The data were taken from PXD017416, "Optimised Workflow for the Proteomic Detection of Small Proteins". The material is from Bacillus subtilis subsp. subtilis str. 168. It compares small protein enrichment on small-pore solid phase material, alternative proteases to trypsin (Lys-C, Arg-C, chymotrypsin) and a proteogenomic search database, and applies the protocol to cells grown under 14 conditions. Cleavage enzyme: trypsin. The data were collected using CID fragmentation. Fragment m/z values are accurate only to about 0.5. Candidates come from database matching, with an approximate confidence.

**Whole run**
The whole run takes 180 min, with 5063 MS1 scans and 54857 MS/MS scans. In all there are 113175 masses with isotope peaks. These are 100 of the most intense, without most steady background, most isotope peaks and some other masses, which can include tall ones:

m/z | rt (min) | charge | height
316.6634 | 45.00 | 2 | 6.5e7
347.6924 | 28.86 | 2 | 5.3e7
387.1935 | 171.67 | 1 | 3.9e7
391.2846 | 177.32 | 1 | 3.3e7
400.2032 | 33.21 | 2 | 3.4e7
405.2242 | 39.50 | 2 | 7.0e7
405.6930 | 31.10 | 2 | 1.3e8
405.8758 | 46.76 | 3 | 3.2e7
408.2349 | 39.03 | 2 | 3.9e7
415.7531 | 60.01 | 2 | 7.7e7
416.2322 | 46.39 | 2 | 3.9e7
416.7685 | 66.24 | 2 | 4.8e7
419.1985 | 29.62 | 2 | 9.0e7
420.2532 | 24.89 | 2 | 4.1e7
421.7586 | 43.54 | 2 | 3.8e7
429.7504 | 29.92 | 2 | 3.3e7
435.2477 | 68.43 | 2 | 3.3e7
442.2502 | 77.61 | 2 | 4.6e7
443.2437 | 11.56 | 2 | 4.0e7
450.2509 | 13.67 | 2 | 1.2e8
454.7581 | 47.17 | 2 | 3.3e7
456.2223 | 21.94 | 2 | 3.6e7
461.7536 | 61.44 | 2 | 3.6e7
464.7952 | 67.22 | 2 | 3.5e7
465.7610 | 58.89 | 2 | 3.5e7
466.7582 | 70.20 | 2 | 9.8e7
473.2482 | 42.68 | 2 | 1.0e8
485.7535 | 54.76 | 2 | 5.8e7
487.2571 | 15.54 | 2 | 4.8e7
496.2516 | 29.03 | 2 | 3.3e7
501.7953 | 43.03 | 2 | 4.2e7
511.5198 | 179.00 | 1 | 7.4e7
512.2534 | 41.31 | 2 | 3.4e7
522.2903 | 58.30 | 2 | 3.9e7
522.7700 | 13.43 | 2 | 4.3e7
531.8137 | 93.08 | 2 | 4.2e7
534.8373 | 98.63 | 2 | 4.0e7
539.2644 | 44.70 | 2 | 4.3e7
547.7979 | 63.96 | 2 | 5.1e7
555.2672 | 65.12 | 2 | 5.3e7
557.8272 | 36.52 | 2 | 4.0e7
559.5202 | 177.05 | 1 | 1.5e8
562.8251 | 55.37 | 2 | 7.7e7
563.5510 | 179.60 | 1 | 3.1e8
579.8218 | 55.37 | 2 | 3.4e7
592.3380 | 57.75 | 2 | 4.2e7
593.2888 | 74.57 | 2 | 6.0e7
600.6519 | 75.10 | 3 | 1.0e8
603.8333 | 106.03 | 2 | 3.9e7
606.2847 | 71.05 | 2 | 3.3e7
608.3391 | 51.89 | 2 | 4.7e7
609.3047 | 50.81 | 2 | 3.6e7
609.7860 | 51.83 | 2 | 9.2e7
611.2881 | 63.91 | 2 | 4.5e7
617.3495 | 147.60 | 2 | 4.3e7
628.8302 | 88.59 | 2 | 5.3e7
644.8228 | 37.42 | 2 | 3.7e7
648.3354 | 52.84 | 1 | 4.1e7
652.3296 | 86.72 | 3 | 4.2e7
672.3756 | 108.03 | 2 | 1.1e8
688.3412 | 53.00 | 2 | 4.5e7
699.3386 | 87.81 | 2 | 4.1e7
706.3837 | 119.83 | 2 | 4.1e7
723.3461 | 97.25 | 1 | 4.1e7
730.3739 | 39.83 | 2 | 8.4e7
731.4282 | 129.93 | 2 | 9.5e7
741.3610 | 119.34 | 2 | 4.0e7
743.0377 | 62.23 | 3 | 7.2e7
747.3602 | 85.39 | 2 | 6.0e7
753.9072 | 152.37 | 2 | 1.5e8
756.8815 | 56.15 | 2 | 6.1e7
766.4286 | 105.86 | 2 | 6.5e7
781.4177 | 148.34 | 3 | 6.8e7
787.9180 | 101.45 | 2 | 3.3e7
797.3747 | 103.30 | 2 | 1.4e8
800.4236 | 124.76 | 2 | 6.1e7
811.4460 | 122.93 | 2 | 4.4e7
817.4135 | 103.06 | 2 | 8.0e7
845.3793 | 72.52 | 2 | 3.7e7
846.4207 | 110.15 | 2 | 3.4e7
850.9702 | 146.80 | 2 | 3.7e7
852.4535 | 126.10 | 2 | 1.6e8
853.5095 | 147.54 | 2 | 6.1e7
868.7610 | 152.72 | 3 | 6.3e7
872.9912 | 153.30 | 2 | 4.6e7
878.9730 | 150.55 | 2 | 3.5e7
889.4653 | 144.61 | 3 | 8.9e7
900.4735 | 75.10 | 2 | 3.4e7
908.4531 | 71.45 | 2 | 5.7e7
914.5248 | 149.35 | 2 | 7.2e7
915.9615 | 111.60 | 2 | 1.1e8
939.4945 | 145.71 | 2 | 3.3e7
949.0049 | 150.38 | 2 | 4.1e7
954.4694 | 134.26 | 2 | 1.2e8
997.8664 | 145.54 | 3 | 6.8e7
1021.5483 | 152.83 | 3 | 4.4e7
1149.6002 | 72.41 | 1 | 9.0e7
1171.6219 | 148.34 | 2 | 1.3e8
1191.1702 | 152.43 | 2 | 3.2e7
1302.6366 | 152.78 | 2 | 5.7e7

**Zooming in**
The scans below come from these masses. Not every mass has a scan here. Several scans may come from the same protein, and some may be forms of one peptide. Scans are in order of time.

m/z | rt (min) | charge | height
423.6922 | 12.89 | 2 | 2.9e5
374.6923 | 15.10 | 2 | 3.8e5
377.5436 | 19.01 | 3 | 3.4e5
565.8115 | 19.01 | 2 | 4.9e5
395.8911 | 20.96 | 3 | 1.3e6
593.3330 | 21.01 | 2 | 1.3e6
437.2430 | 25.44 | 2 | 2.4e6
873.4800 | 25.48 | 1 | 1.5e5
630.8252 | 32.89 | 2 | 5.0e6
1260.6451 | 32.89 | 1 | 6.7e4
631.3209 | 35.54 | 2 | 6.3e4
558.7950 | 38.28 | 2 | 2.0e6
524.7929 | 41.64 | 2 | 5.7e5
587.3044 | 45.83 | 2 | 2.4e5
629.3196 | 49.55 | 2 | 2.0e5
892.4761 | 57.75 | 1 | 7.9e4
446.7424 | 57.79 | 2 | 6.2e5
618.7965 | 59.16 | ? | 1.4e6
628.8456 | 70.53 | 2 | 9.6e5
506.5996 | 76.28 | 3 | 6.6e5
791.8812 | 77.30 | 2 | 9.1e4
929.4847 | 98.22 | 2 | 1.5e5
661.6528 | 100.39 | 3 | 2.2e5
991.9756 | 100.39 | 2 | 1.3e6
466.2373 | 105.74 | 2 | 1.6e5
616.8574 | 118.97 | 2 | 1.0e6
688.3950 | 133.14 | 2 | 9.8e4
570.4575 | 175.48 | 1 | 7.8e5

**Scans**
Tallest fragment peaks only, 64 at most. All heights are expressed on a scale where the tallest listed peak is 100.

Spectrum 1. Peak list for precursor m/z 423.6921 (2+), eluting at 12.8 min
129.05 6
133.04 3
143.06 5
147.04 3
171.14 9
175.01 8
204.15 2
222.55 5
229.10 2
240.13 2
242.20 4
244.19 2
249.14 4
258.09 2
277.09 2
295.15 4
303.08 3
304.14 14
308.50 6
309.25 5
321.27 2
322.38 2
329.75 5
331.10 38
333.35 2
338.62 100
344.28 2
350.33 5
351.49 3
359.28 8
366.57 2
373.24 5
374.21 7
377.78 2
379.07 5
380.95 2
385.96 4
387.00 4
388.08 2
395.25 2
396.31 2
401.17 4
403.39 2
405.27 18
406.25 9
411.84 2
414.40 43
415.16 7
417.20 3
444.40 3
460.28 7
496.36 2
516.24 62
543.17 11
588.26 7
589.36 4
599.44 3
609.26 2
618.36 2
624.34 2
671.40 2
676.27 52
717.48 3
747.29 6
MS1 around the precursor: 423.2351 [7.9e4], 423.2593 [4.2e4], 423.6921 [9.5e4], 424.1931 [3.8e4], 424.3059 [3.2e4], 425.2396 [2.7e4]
Shortlist:
  VAC[+57.0215]PDER [98%]
Protein: 4-hydroxy-3-methylbut-2-en-1-yl diphosphate synthase (flavodoxin) (ispG, P54482)
Interpreted peaks: 143.06 = a2, 171.14 = b2, 175.01 = y1, 303.08 = a3, 304.14 = y2, 331.10 = b3, 338.62 = y5 2+, 401.17 = y3-H2O, 414.40 = prec-H2O 2+, 516.24 = y4, 543.17 = b5, 676.27 = y5, 747.29 = y6

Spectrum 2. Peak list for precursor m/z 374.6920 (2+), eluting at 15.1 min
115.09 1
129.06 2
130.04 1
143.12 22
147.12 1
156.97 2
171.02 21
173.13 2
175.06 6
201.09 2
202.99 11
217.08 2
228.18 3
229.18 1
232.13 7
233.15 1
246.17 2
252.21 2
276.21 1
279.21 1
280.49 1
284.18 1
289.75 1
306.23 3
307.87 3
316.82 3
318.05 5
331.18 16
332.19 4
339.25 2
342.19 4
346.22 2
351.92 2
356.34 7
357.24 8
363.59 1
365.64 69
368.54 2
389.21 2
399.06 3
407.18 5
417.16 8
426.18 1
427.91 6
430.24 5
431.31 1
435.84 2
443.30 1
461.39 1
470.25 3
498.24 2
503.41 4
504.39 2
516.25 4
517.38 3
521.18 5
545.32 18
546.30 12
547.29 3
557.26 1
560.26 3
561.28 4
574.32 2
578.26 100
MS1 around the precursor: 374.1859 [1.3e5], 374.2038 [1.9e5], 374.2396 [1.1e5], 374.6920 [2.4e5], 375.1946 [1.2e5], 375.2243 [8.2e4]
Shortlist:
  GIGNTMR [99%]
Protein: 4-hydroxy-3-methylbut-2-en-1-yl diphosphate synthase (flavodoxin) (ispG, P54482)
Interpreted peaks: 143.12 = a2, 171.02 = b2, 175.06 = y1, 228.18 = b3, 306.23 = y2, 342.19 = b4, 365.64 = prec-H2O 2+, 389.21 = y3-H2O, 407.18 = y3, 521.18 = y4, 560.26 = y5-H2O, 561.28 = y5-NH3, 578.26 = y5

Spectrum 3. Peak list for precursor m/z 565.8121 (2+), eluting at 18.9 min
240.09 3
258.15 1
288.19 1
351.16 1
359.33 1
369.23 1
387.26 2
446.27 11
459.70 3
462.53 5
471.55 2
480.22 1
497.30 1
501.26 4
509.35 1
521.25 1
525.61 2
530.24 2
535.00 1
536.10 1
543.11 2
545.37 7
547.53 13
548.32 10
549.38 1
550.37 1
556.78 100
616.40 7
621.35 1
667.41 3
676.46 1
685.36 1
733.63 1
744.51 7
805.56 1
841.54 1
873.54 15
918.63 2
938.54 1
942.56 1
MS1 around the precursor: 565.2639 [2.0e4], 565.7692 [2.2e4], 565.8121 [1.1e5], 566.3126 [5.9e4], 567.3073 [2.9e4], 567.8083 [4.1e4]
Shortlist:
  EKEQAVSALR [99%]
Protein: ATP synthase subunit b (atpF, P37814)
Interpreted peaks: 240.09 = b2-H2O, 446.27 = y4, 501.26 = y9 2+, 545.37 = y5, 556.78 = prec-H2O 2+, 616.40 = y6, 667.41 = b6-H2O, 744.51 = y7, 873.54 = y8

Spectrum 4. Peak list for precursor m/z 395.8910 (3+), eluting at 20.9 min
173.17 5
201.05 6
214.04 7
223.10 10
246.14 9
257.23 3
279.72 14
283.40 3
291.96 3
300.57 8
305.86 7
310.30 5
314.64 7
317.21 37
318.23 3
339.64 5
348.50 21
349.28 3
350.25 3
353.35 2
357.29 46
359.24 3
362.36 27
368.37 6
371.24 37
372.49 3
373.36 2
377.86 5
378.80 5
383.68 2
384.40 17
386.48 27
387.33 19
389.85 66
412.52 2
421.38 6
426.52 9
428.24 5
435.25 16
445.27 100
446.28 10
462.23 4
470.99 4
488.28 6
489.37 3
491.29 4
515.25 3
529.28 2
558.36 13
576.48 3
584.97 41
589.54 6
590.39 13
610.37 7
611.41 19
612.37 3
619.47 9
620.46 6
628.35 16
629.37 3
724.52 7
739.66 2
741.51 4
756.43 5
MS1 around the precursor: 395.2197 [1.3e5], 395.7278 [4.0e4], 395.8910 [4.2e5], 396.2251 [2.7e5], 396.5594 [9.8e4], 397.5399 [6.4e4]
Shortlist:
  QKEEIIQAAR [99%]
Protein: ATP synthase subunit b (atpF, P37814)
Interpreted peaks: 223.10 = y4 2+, 246.14 = y2, 257.23 = b2, 279.72 = y5 2+, 314.64 = b5 2+, 317.21 = y3, 362.36 = b6-H2O 2+, 371.24 = b6 2+, 389.85 = prec-H2O 3+, 428.24 = y4-NH3, 435.25 = b7 2+, 445.27 = y4, 446.28 = y4 isotope, 515.25 = b4, 529.28 = y9 2+, 558.36 = y5, 610.37 = b5-H2O, 628.35 = b5, 629.37 = b5 isotope, 741.51 = b6

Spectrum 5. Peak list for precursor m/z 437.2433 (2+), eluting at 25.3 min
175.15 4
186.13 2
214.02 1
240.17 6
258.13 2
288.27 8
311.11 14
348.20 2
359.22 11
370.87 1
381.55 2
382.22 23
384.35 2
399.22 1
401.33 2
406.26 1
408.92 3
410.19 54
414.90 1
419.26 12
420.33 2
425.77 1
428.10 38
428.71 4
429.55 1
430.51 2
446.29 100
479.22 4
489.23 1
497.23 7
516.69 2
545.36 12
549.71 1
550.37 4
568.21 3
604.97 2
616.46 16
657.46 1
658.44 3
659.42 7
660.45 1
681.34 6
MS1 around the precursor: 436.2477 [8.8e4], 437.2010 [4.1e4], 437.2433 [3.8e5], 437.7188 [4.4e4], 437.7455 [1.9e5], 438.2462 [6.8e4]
Relative to scan 3, the neutral mass is about 257.14 Da lighter. Recurring here: that scan's y4, y5 and y6.
Shortlist:
  EQAVSALR [95%]
Protein: ATP synthase subunit b (atpF, P37814)
Interpreted peaks: 175.15 = y1, 240.17 = b2-H2O, 258.13 = b2, 288.27 = y2, 311.11 = b3-H2O, 359.22 = y3, 410.19 = b4-H2O, 446.29 = y4, 497.23 = b5-H2O, 545.36 = y5, 568.21 = b6-H2O, 616.46 = y6, 681.34 = b7-H2O

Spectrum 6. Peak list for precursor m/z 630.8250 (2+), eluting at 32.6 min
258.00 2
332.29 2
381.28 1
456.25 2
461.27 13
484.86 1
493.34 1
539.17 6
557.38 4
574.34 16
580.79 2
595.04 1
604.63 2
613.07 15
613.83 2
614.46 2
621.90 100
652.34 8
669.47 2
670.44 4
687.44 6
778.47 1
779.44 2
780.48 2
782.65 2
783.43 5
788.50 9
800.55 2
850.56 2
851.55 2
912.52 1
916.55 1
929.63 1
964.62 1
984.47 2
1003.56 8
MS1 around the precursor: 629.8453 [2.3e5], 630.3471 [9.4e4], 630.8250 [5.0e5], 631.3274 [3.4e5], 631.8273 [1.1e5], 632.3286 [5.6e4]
Shortlist:
  QESQTLIENAK [99%]
Protein: ATP synthase subunit b (atpF, P37814)
Interpreted peaks: 461.27 = y4, 574.34 = y5, 621.90 = prec-H2O 2+, 783.43 = b7-NH3, 788.50 = y7, 1003.56 = y9

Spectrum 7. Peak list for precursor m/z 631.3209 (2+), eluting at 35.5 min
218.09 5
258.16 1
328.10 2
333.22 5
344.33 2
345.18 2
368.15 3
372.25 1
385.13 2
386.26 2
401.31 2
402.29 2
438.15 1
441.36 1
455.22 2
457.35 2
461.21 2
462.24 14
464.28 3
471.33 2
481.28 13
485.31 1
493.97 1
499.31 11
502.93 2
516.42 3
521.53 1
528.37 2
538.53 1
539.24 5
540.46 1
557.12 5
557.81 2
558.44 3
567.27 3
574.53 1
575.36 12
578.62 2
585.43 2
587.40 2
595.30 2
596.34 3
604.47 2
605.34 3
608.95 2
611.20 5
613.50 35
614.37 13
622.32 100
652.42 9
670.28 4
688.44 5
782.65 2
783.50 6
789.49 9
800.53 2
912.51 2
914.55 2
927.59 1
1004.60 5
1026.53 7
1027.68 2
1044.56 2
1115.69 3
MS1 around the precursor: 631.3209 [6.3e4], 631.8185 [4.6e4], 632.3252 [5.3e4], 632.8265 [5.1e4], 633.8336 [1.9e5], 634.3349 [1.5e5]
Shortlist:
  QESQTLIEN[+0.9840]AK [90%]
Protein: ATP synthase subunit b (atpF, P37814)
Interpreted peaks: 218.09 = y2, 333.22 = y3, 345.18 = b3, 462.24 = y4, 567.27 = y10 2+, 575.36 = y5, 622.32 = prec-H2O 2+, 688.44 = y6, 783.50 = b7-NH3, 789.49 = y7, 800.53 = b7, 1004.60 = y9, 1026.53 = b9-H2O, 1027.68 = b9-H2O isotope, 1044.56 = b9

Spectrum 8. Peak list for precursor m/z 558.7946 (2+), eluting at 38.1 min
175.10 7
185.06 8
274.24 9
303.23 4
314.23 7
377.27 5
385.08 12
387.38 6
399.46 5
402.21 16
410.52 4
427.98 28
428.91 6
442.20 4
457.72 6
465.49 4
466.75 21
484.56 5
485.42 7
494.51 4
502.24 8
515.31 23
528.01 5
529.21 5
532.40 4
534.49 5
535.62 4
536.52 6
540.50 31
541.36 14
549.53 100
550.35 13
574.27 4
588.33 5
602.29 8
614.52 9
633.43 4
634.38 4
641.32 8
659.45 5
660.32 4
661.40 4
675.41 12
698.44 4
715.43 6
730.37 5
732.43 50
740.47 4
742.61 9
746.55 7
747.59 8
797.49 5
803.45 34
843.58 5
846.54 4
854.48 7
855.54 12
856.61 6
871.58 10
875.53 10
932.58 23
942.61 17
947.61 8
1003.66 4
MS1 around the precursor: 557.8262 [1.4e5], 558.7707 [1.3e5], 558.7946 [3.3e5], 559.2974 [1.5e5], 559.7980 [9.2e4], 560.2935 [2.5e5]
Shortlist:
  LAEAGC[+57.0215]QIVR [99%]
Protein: 4-hydroxy-3-methylbut-2-en-1-yl diphosphate synthase (flavodoxin) (ispG, P54482)
Interpreted peaks: 175.10 = y1, 274.24 = y2, 314.23 = b3, 387.38 = y3, 402.21 = y7 2+, 442.20 = b5, 466.75 = y8 2+, 502.24 = y9 2+, 515.31 = y4, 549.53 = prec-H2O 2+, 574.27 = a6, 602.29 = b6, 675.41 = y5, 715.43 = y6-NH3, 730.37 = b7, 732.43 = y6, 803.45 = y7, 843.58 = b8, 932.58 = y8, 942.61 = b9, 1003.66 = y9

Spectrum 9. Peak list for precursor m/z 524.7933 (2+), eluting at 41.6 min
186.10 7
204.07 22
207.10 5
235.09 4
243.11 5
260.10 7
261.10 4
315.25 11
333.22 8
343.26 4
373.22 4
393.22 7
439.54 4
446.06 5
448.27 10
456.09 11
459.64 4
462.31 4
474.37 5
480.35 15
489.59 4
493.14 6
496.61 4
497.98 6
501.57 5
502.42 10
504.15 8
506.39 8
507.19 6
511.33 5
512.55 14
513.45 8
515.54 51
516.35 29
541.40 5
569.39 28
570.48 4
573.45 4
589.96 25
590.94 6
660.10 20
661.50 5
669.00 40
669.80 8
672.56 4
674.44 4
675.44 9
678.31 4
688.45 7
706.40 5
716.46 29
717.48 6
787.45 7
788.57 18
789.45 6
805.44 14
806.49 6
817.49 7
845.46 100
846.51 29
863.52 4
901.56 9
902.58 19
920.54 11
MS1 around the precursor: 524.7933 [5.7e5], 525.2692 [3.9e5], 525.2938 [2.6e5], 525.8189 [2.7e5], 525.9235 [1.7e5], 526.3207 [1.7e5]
Shortlist:
  RGEILFEGK [99%]
Protein: Oligopeptide transport ATP-binding protein OppD (oppD, P24136)
Interpreted peaks: 204.07 = y2, 315.25 = a3 or y3-H2O, 333.22 = y3, 343.26 = b3, 462.31 = y4-H2O, 480.35 = y4, 515.54 = prec-H2O 2+, 541.40 = a5, 569.39 = b5, 570.48 = b5 isotope, 706.40 = y6, 716.46 = b6, 717.48 = b6 isotope, 845.46 = b7, 846.51 = b7 isotope, 902.58 = b8

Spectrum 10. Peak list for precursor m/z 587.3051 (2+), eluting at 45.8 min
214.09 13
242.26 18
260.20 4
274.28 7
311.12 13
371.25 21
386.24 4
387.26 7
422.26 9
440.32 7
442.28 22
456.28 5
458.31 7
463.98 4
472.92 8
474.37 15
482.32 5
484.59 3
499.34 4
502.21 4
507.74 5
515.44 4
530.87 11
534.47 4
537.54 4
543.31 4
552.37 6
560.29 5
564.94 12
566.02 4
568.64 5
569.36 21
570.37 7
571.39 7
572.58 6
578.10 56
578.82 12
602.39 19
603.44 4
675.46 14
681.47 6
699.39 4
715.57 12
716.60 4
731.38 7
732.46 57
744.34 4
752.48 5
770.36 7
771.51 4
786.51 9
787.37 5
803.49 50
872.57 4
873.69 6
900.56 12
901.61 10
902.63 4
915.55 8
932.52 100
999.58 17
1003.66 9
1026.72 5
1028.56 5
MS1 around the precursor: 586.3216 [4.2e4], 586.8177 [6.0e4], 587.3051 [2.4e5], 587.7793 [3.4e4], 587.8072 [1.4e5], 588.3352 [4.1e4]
Relative to scan 8, the neutral mass is about 57.02 Da heavier. Shared peaks include that scan's y2, y3, y4, y5, y6, y7, y8 and y9. Moved by the same mass: that scan's b3 to 371.25, b5 to 499.34, b7 to 787.37, b8 to 900.56, b9 to 999.58.
Shortlist:
  [+57.0215]-LAEAGC[+57.0215]QIVR [85%]
  anything else [15%]
Protein: 4-hydroxy-3-methylbut-2-en-1-yl diphosphate synthase (flavodoxin) (ispG, P54482)
Interpreted peaks: 214.09 = a2, 242.26 = b2, 274.28 = y2, 371.25 = b3, 387.26 = y3, 442.28 = b4, 499.34 = b5, 515.44 = y4, 578.10 = prec-H2O 2+, 675.46 = y5, 732.46 = y6, 770.36 = b7-NH3, 771.51 = b7-NH3 isotope, 786.51 = y7-NH3, 787.37 = b7, 803.49 = y7, 900.56 = b8, 915.55 = y8-NH3, 932.52 = y8, 999.58 = b9, 1003.66 = y9

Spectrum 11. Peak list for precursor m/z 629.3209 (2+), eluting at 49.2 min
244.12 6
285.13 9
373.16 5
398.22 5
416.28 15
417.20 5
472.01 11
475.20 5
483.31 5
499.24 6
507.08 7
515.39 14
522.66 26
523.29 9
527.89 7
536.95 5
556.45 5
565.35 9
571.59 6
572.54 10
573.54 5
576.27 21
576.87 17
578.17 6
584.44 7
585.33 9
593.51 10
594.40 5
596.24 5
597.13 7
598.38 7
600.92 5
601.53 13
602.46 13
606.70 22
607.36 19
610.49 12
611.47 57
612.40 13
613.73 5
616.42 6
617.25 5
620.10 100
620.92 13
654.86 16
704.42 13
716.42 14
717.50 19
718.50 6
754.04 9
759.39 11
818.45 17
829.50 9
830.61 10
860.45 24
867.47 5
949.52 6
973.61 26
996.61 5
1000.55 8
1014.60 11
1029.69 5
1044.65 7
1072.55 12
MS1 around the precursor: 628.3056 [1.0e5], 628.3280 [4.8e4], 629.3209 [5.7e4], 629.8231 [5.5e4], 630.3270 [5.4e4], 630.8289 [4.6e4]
Shortlist: no confident match

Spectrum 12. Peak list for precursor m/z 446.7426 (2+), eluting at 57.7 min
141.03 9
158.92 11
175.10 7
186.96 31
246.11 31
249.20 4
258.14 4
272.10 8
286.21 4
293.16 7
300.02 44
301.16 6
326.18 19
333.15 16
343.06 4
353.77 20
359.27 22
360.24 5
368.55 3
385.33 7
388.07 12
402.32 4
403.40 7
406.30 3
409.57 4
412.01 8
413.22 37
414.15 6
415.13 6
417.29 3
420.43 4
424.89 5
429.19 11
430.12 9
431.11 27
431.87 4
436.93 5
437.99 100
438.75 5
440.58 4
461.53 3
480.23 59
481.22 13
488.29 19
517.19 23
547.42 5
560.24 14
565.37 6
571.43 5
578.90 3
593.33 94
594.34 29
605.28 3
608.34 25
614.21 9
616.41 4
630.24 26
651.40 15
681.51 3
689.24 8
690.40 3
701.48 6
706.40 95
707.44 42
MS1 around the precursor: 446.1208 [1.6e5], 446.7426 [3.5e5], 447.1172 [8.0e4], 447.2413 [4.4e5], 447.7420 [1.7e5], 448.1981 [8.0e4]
Against scan 9, this peptide measures about 156.10 Da lighter. Recurring here: that scan's y3, y4 and y6. Moved by the same mass: that scan's b3 to 186.96 (b2 here), b5 to 413.22 (b4 here), b6 to 560.24 (b5 here), b7 to 689.24 (b6 here).
Shortlist:
  GEILFEGK [99%]
Protein: Oligopeptide transport ATP-binding protein OppD (oppD, P24136)
Interpreted peaks: 186.96 = b2, 272.10 = a3, 300.02 = b3, 333.15 = y3, 353.77 = y6 2+, 413.22 = b4, 414.15 = b4 isotope, 437.99 = prec-H2O 2+, 480.23 = y4, 481.22 = y4 isotope, 560.24 = b5, 593.33 = y5, 594.34 = y5 isotope, 689.24 = b6, 690.40 = b6 isotope, 706.40 = y6, 707.44 = y6 isotope

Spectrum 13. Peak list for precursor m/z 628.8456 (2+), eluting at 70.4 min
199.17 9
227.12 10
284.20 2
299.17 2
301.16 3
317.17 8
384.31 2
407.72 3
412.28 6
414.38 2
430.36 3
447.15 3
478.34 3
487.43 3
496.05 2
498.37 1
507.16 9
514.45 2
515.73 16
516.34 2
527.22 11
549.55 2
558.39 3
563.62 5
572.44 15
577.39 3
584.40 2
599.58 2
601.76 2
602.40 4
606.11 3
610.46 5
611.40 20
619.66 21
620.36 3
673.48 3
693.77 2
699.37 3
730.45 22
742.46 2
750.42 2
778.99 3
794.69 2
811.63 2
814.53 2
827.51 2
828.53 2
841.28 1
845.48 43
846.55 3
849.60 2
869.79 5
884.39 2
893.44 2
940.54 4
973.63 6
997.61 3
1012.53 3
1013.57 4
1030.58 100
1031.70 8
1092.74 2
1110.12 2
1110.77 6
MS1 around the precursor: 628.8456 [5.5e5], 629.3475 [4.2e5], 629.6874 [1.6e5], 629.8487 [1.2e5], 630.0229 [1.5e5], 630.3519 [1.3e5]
Shortlist: none found

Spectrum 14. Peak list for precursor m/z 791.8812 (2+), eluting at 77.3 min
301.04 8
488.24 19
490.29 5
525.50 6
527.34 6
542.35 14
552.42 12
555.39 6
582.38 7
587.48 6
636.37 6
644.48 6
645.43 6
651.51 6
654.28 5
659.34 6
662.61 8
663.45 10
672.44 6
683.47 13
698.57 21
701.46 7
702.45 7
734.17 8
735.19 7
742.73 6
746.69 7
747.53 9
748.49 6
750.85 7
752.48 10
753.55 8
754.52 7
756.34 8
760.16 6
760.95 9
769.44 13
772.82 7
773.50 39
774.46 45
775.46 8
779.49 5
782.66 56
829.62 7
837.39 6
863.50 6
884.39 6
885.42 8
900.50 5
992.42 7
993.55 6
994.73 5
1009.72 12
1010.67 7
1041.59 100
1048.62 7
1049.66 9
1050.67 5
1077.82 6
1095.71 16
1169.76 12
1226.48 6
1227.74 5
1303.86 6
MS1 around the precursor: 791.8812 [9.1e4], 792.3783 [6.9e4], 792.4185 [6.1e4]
Shortlist:
  NGELQPDMPLPSER [99%]
Protein: HTH-type transcriptional repressor NagR (nagR, O34817)
Interpreted peaks: 301.04 = b3, 488.24 = y4, 525.50 = b5-NH3, 542.35 = b5, 698.57 = y6, 782.66 = prec-H2O 2+, 829.62 = y7, 885.42 = b8, 1041.59 = y9, 1095.71 = b10, 1169.76 = y10

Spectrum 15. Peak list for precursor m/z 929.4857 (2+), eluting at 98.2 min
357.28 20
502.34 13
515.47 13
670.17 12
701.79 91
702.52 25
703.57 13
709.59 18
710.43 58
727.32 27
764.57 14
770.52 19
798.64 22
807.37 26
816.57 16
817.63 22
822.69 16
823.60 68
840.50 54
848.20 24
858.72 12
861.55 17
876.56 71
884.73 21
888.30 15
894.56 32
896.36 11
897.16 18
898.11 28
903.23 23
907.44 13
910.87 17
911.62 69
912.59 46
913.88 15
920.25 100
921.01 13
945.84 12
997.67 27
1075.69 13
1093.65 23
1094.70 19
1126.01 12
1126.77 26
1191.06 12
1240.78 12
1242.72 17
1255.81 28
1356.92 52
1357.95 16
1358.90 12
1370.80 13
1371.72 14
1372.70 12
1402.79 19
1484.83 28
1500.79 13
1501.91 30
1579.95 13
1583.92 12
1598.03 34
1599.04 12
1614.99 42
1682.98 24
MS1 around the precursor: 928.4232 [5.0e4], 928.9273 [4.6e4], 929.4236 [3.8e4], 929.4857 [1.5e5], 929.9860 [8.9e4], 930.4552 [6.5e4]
Shortlist:
  YPLQTEENLENAVLPK [99%]
Protein: Transcriptional regulator ManR (manR, O31644)
Interpreted peaks: 357.28 = y3, 502.34 = b4, 670.17 = y12-H2O 2+, 770.52 = y7, 848.20 = y15 2+, 861.55 = b7, 920.25 = prec-H2O 2+, 997.67 = y9, 1126.77 = y10, 1255.81 = y11, 1356.92 = y12, 1357.95 = y12 isotope, 1402.79 = b12, 1484.83 = y13 or b13-NH3, 1501.91 = b13, 1579.95 = y14-H2O, 1598.03 = y14, 1599.04 = y14 isotope, 1614.99 = b14

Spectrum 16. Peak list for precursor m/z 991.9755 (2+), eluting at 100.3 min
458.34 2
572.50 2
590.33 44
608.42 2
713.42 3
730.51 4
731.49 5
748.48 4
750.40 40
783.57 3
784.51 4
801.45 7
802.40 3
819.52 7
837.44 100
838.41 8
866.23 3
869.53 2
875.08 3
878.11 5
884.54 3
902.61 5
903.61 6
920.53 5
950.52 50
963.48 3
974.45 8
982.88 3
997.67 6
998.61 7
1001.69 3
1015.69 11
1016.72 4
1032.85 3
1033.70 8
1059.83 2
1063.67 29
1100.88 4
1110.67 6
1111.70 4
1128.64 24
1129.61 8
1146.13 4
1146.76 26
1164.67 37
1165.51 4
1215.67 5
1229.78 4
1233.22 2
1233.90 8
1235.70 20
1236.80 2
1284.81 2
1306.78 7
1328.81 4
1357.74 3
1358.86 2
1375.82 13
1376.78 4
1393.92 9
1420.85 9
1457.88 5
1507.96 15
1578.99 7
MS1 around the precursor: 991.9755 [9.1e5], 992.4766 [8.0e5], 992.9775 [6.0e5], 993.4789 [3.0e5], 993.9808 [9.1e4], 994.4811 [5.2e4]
Shortlist:
  SFGLASNAATLISC[+57.0215]PTC[+57.0215]GR [99%]
Protein: 4-hydroxy-3-methylbut-2-en-1-yl diphosphate synthase (flavodoxin) (ispG, P54482)
Interpreted peaks: 458.34 = b5-H2O, 590.33 = y5, 730.51 = b8-H2O, 731.49 = b8-NH3, 748.48 = b8, 750.40 = y6, 801.45 = b9-H2O, 802.40 = b9-H2O isotope, 819.52 = b9, 837.44 = y7, 838.41 = y7 isotope, 875.08 = y17 2+, 902.61 = b10-H2O, 903.61 = b10-NH3, 920.53 = b10, 950.52 = y8, 1015.69 = b11-H2O, 1033.70 = b11, 1063.67 = y9, 1128.64 = b12-H2O, 1129.61 = b12-H2O isotope, 1146.76 = b12, 1164.67 = y10, 1165.51 = y10 isotope, 1233.90 = b13, 1235.70 = y11, 1236.80 = y11 isotope, 1306.78 = y12, 1375.82 = b14-H2O, 1393.92 = b14, 1420.85 = y13, 1507.96 = y14, 1578.99 = y15

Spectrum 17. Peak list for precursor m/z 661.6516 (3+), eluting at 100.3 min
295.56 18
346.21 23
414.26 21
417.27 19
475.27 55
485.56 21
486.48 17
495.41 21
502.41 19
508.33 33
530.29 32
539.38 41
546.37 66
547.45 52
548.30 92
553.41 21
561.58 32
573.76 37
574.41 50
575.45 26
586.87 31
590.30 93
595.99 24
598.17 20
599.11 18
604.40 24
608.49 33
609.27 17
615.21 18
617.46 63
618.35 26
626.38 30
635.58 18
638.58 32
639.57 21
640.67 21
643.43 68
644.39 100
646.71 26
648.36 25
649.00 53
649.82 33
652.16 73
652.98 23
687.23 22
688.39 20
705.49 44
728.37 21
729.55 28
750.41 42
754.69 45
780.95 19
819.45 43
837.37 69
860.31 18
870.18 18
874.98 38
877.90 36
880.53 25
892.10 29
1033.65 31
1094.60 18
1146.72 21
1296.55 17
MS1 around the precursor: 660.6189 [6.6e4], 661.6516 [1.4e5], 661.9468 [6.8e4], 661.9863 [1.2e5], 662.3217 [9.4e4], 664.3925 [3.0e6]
The same neutral mass as scan 16, at another charge and at about the same time. Recurring here: scan 16's b9, b11, b12, y5, y6, y7 and y17 2+.
Shortlist:
  SFGLASNAATLISC[+57.0215]PTC[+57.0215]GR [90%]
Protein: 4-hydroxy-3-methylbut-2-en-1-yl diphosphate synthase (flavodoxin) (ispG, P54482)
Interpreted peaks: 508.33 = b11-H2O 2+, 573.76 = b12 2+, 590.30 = y5, 608.49 = b13-H2O 2+, 617.46 = b13 2+, 750.41 = y6, 754.69 = y14 2+, 780.95 = y15-H2O 2+, 819.45 = b9, 837.37 = y7, 874.98 = y17 2+, 1033.65 = b11, 1146.72 = b12

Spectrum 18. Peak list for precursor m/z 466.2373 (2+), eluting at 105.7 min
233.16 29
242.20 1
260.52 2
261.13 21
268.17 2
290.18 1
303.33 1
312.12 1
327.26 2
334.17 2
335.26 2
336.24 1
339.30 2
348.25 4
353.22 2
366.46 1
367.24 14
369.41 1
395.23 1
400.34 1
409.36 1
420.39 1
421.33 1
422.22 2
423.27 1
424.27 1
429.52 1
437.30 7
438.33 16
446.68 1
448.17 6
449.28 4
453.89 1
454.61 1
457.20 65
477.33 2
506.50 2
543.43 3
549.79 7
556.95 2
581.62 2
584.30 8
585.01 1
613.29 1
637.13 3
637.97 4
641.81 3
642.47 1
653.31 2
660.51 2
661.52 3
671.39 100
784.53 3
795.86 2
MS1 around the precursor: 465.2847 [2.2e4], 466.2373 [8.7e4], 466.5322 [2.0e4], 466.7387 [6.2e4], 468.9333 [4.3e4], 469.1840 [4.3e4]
Shortlist:
  FLSFFDR [99%]
Protein: Uncharacterized HTH-type transcriptional regulator YhjH (yhjH, Q796S4)
Interpreted peaks: 233.16 = a2, 261.13 = b2, 327.26 = y5-H2O 2+, 348.25 = b3, 437.30 = y3, 457.20 = prec-H2O 2+, 584.30 = y4, 653.31 = y5-H2O, 671.39 = y5, 784.53 = y6

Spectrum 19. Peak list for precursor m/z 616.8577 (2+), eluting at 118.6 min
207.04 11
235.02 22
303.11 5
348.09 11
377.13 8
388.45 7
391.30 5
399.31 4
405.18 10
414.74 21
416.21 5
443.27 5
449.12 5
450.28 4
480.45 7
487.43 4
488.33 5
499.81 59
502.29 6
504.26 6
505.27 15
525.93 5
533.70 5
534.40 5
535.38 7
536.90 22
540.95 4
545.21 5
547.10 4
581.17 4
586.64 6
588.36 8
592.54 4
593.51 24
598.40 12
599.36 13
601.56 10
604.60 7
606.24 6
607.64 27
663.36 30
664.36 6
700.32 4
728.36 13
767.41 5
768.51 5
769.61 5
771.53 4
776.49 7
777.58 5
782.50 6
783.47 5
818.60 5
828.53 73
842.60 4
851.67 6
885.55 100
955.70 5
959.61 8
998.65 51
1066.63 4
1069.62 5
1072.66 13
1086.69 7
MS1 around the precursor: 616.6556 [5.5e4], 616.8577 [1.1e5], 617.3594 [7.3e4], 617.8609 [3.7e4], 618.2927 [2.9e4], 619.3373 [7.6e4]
Shortlist:
  YALGPLLNIMK [99%]
Protein: ATP synthase subunit b (atpF, P37814)
Interpreted peaks: 207.04 = a2, 235.02 = b2, 348.09 = b3, 377.13 = a4, 391.30 = y3, 405.18 = b4, 414.74 = y7 2+, 443.27 = y8 2+, 488.33 = y4-NH3, 499.81 = y9 2+, 502.29 = b5, 505.27 = y4, 607.64 = prec-H2O 2+, 728.36 = b7, 828.53 = y7, 842.60 = b8, 885.55 = y8, 998.65 = y9, 1086.69 = b10

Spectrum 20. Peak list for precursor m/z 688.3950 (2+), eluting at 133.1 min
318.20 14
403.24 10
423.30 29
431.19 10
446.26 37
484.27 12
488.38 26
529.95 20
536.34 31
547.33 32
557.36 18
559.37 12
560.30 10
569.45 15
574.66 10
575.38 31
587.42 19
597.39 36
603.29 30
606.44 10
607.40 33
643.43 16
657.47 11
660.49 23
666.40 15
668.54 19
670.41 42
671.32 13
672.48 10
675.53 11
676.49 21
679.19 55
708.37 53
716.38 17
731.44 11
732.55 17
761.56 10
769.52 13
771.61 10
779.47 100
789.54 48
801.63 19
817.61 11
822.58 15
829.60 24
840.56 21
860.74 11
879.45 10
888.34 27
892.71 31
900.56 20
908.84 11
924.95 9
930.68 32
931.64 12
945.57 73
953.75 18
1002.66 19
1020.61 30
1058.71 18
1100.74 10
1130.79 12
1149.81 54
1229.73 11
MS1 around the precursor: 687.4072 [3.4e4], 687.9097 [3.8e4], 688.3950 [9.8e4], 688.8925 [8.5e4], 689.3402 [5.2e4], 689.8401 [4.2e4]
Shortlist:
  LIEQLATALFEK [99%]
Protein: Transcriptional regulator ManR (manR, O31644)
Interpreted peaks: 423.30 = y3, 484.27 = b4, 536.34 = y4, 569.45 = a5, 575.38 = y10 2+, 597.39 = b5, 607.40 = y5, 668.54 = b6, 679.19 = prec-H2O 2+, 708.37 = y6, 769.52 = b7, 779.47 = y7, 822.58 = b8-H2O, 840.56 = b8, 892.71 = y8, 953.75 = b9, 1020.61 = y9, 1100.74 = b10, 1149.81 = y10, 1229.73 = b11

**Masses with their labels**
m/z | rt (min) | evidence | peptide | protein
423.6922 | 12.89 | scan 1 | VAC[+57.0215]PDER | ispG
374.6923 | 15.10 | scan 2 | GIGNTMR | ispG
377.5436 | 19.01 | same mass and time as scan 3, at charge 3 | EKEQAVSALR | atpF
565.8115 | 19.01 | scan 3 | EKEQAVSALR | atpF
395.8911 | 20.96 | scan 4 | QKEEIIQAAR | atpF
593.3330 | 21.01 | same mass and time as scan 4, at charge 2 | QKEEIIQAAR | atpF
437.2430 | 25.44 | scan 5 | EQAVSALR | atpF
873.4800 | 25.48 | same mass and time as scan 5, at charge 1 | EQAVSALR | atpF
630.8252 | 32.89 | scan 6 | QESQTLIENAK | atpF
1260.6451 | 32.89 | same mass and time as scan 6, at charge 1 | QESQTLIENAK | atpF
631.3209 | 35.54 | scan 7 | QESQTLIEN[+0.9840]AK | atpF
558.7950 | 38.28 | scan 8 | LAEAGC[+57.0215]QIVR | ispG
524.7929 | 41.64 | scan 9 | RGEILFEGK | oppD
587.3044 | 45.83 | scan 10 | [+57.0215]-LAEAGC[+57.0215]QIVR | ispG
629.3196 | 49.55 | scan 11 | unknown | -
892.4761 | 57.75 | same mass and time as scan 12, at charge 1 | GEILFEGK | oppD
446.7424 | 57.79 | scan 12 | GEILFEGK | oppD
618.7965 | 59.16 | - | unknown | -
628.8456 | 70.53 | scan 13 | unknown | -
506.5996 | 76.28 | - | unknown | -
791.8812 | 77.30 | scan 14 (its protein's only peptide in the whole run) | NGELQPDMPLPSER | nagR (rests on one peptide)
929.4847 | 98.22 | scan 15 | YPLQTEENLENAVLPK | manR
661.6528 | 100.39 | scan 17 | SFGLASNAATLISC[+57.0215]PTC[+57.0215]GR | ispG
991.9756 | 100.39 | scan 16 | SFGLASNAATLISC[+57.0215]PTC[+57.0215]GR | ispG
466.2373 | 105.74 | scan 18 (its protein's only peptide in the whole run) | FLSFFDR | yhjH (rests on one peptide)
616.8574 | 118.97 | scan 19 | YALGPLLNIMK | atpF
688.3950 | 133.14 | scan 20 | LIEQLATALFEK | manR
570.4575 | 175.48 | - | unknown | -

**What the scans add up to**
- Scans 1, 2, 8, 10, 16 and 17: 4 peptides of 4-hydroxy-3-methylbut-2-en-1-yl diphosphate synthase (flavodoxin) (ispG, P54482). These scans cover residues 51-67, 231-237 and 257-275 of its 377 residues.
- Scans 3, 4, 5, 6, 7 and 19: 5 peptides of ATP synthase subunit b (atpF, P37814). These scans cover residues 34-44, 80-90, 96-105 and 122-131 of its 170 residues.
- Scans 9 and 12: 2 peptides of Oligopeptide transport ATP-binding protein OppD (oppD, P24136). These scans cover residues 70-78 of its 358 residues.
- Scans 15 and 20: 2 peptides of Transcriptional regulator ManR (manR, O31644). These scans cover residues 289-304 and 529-540 of its 648 residues.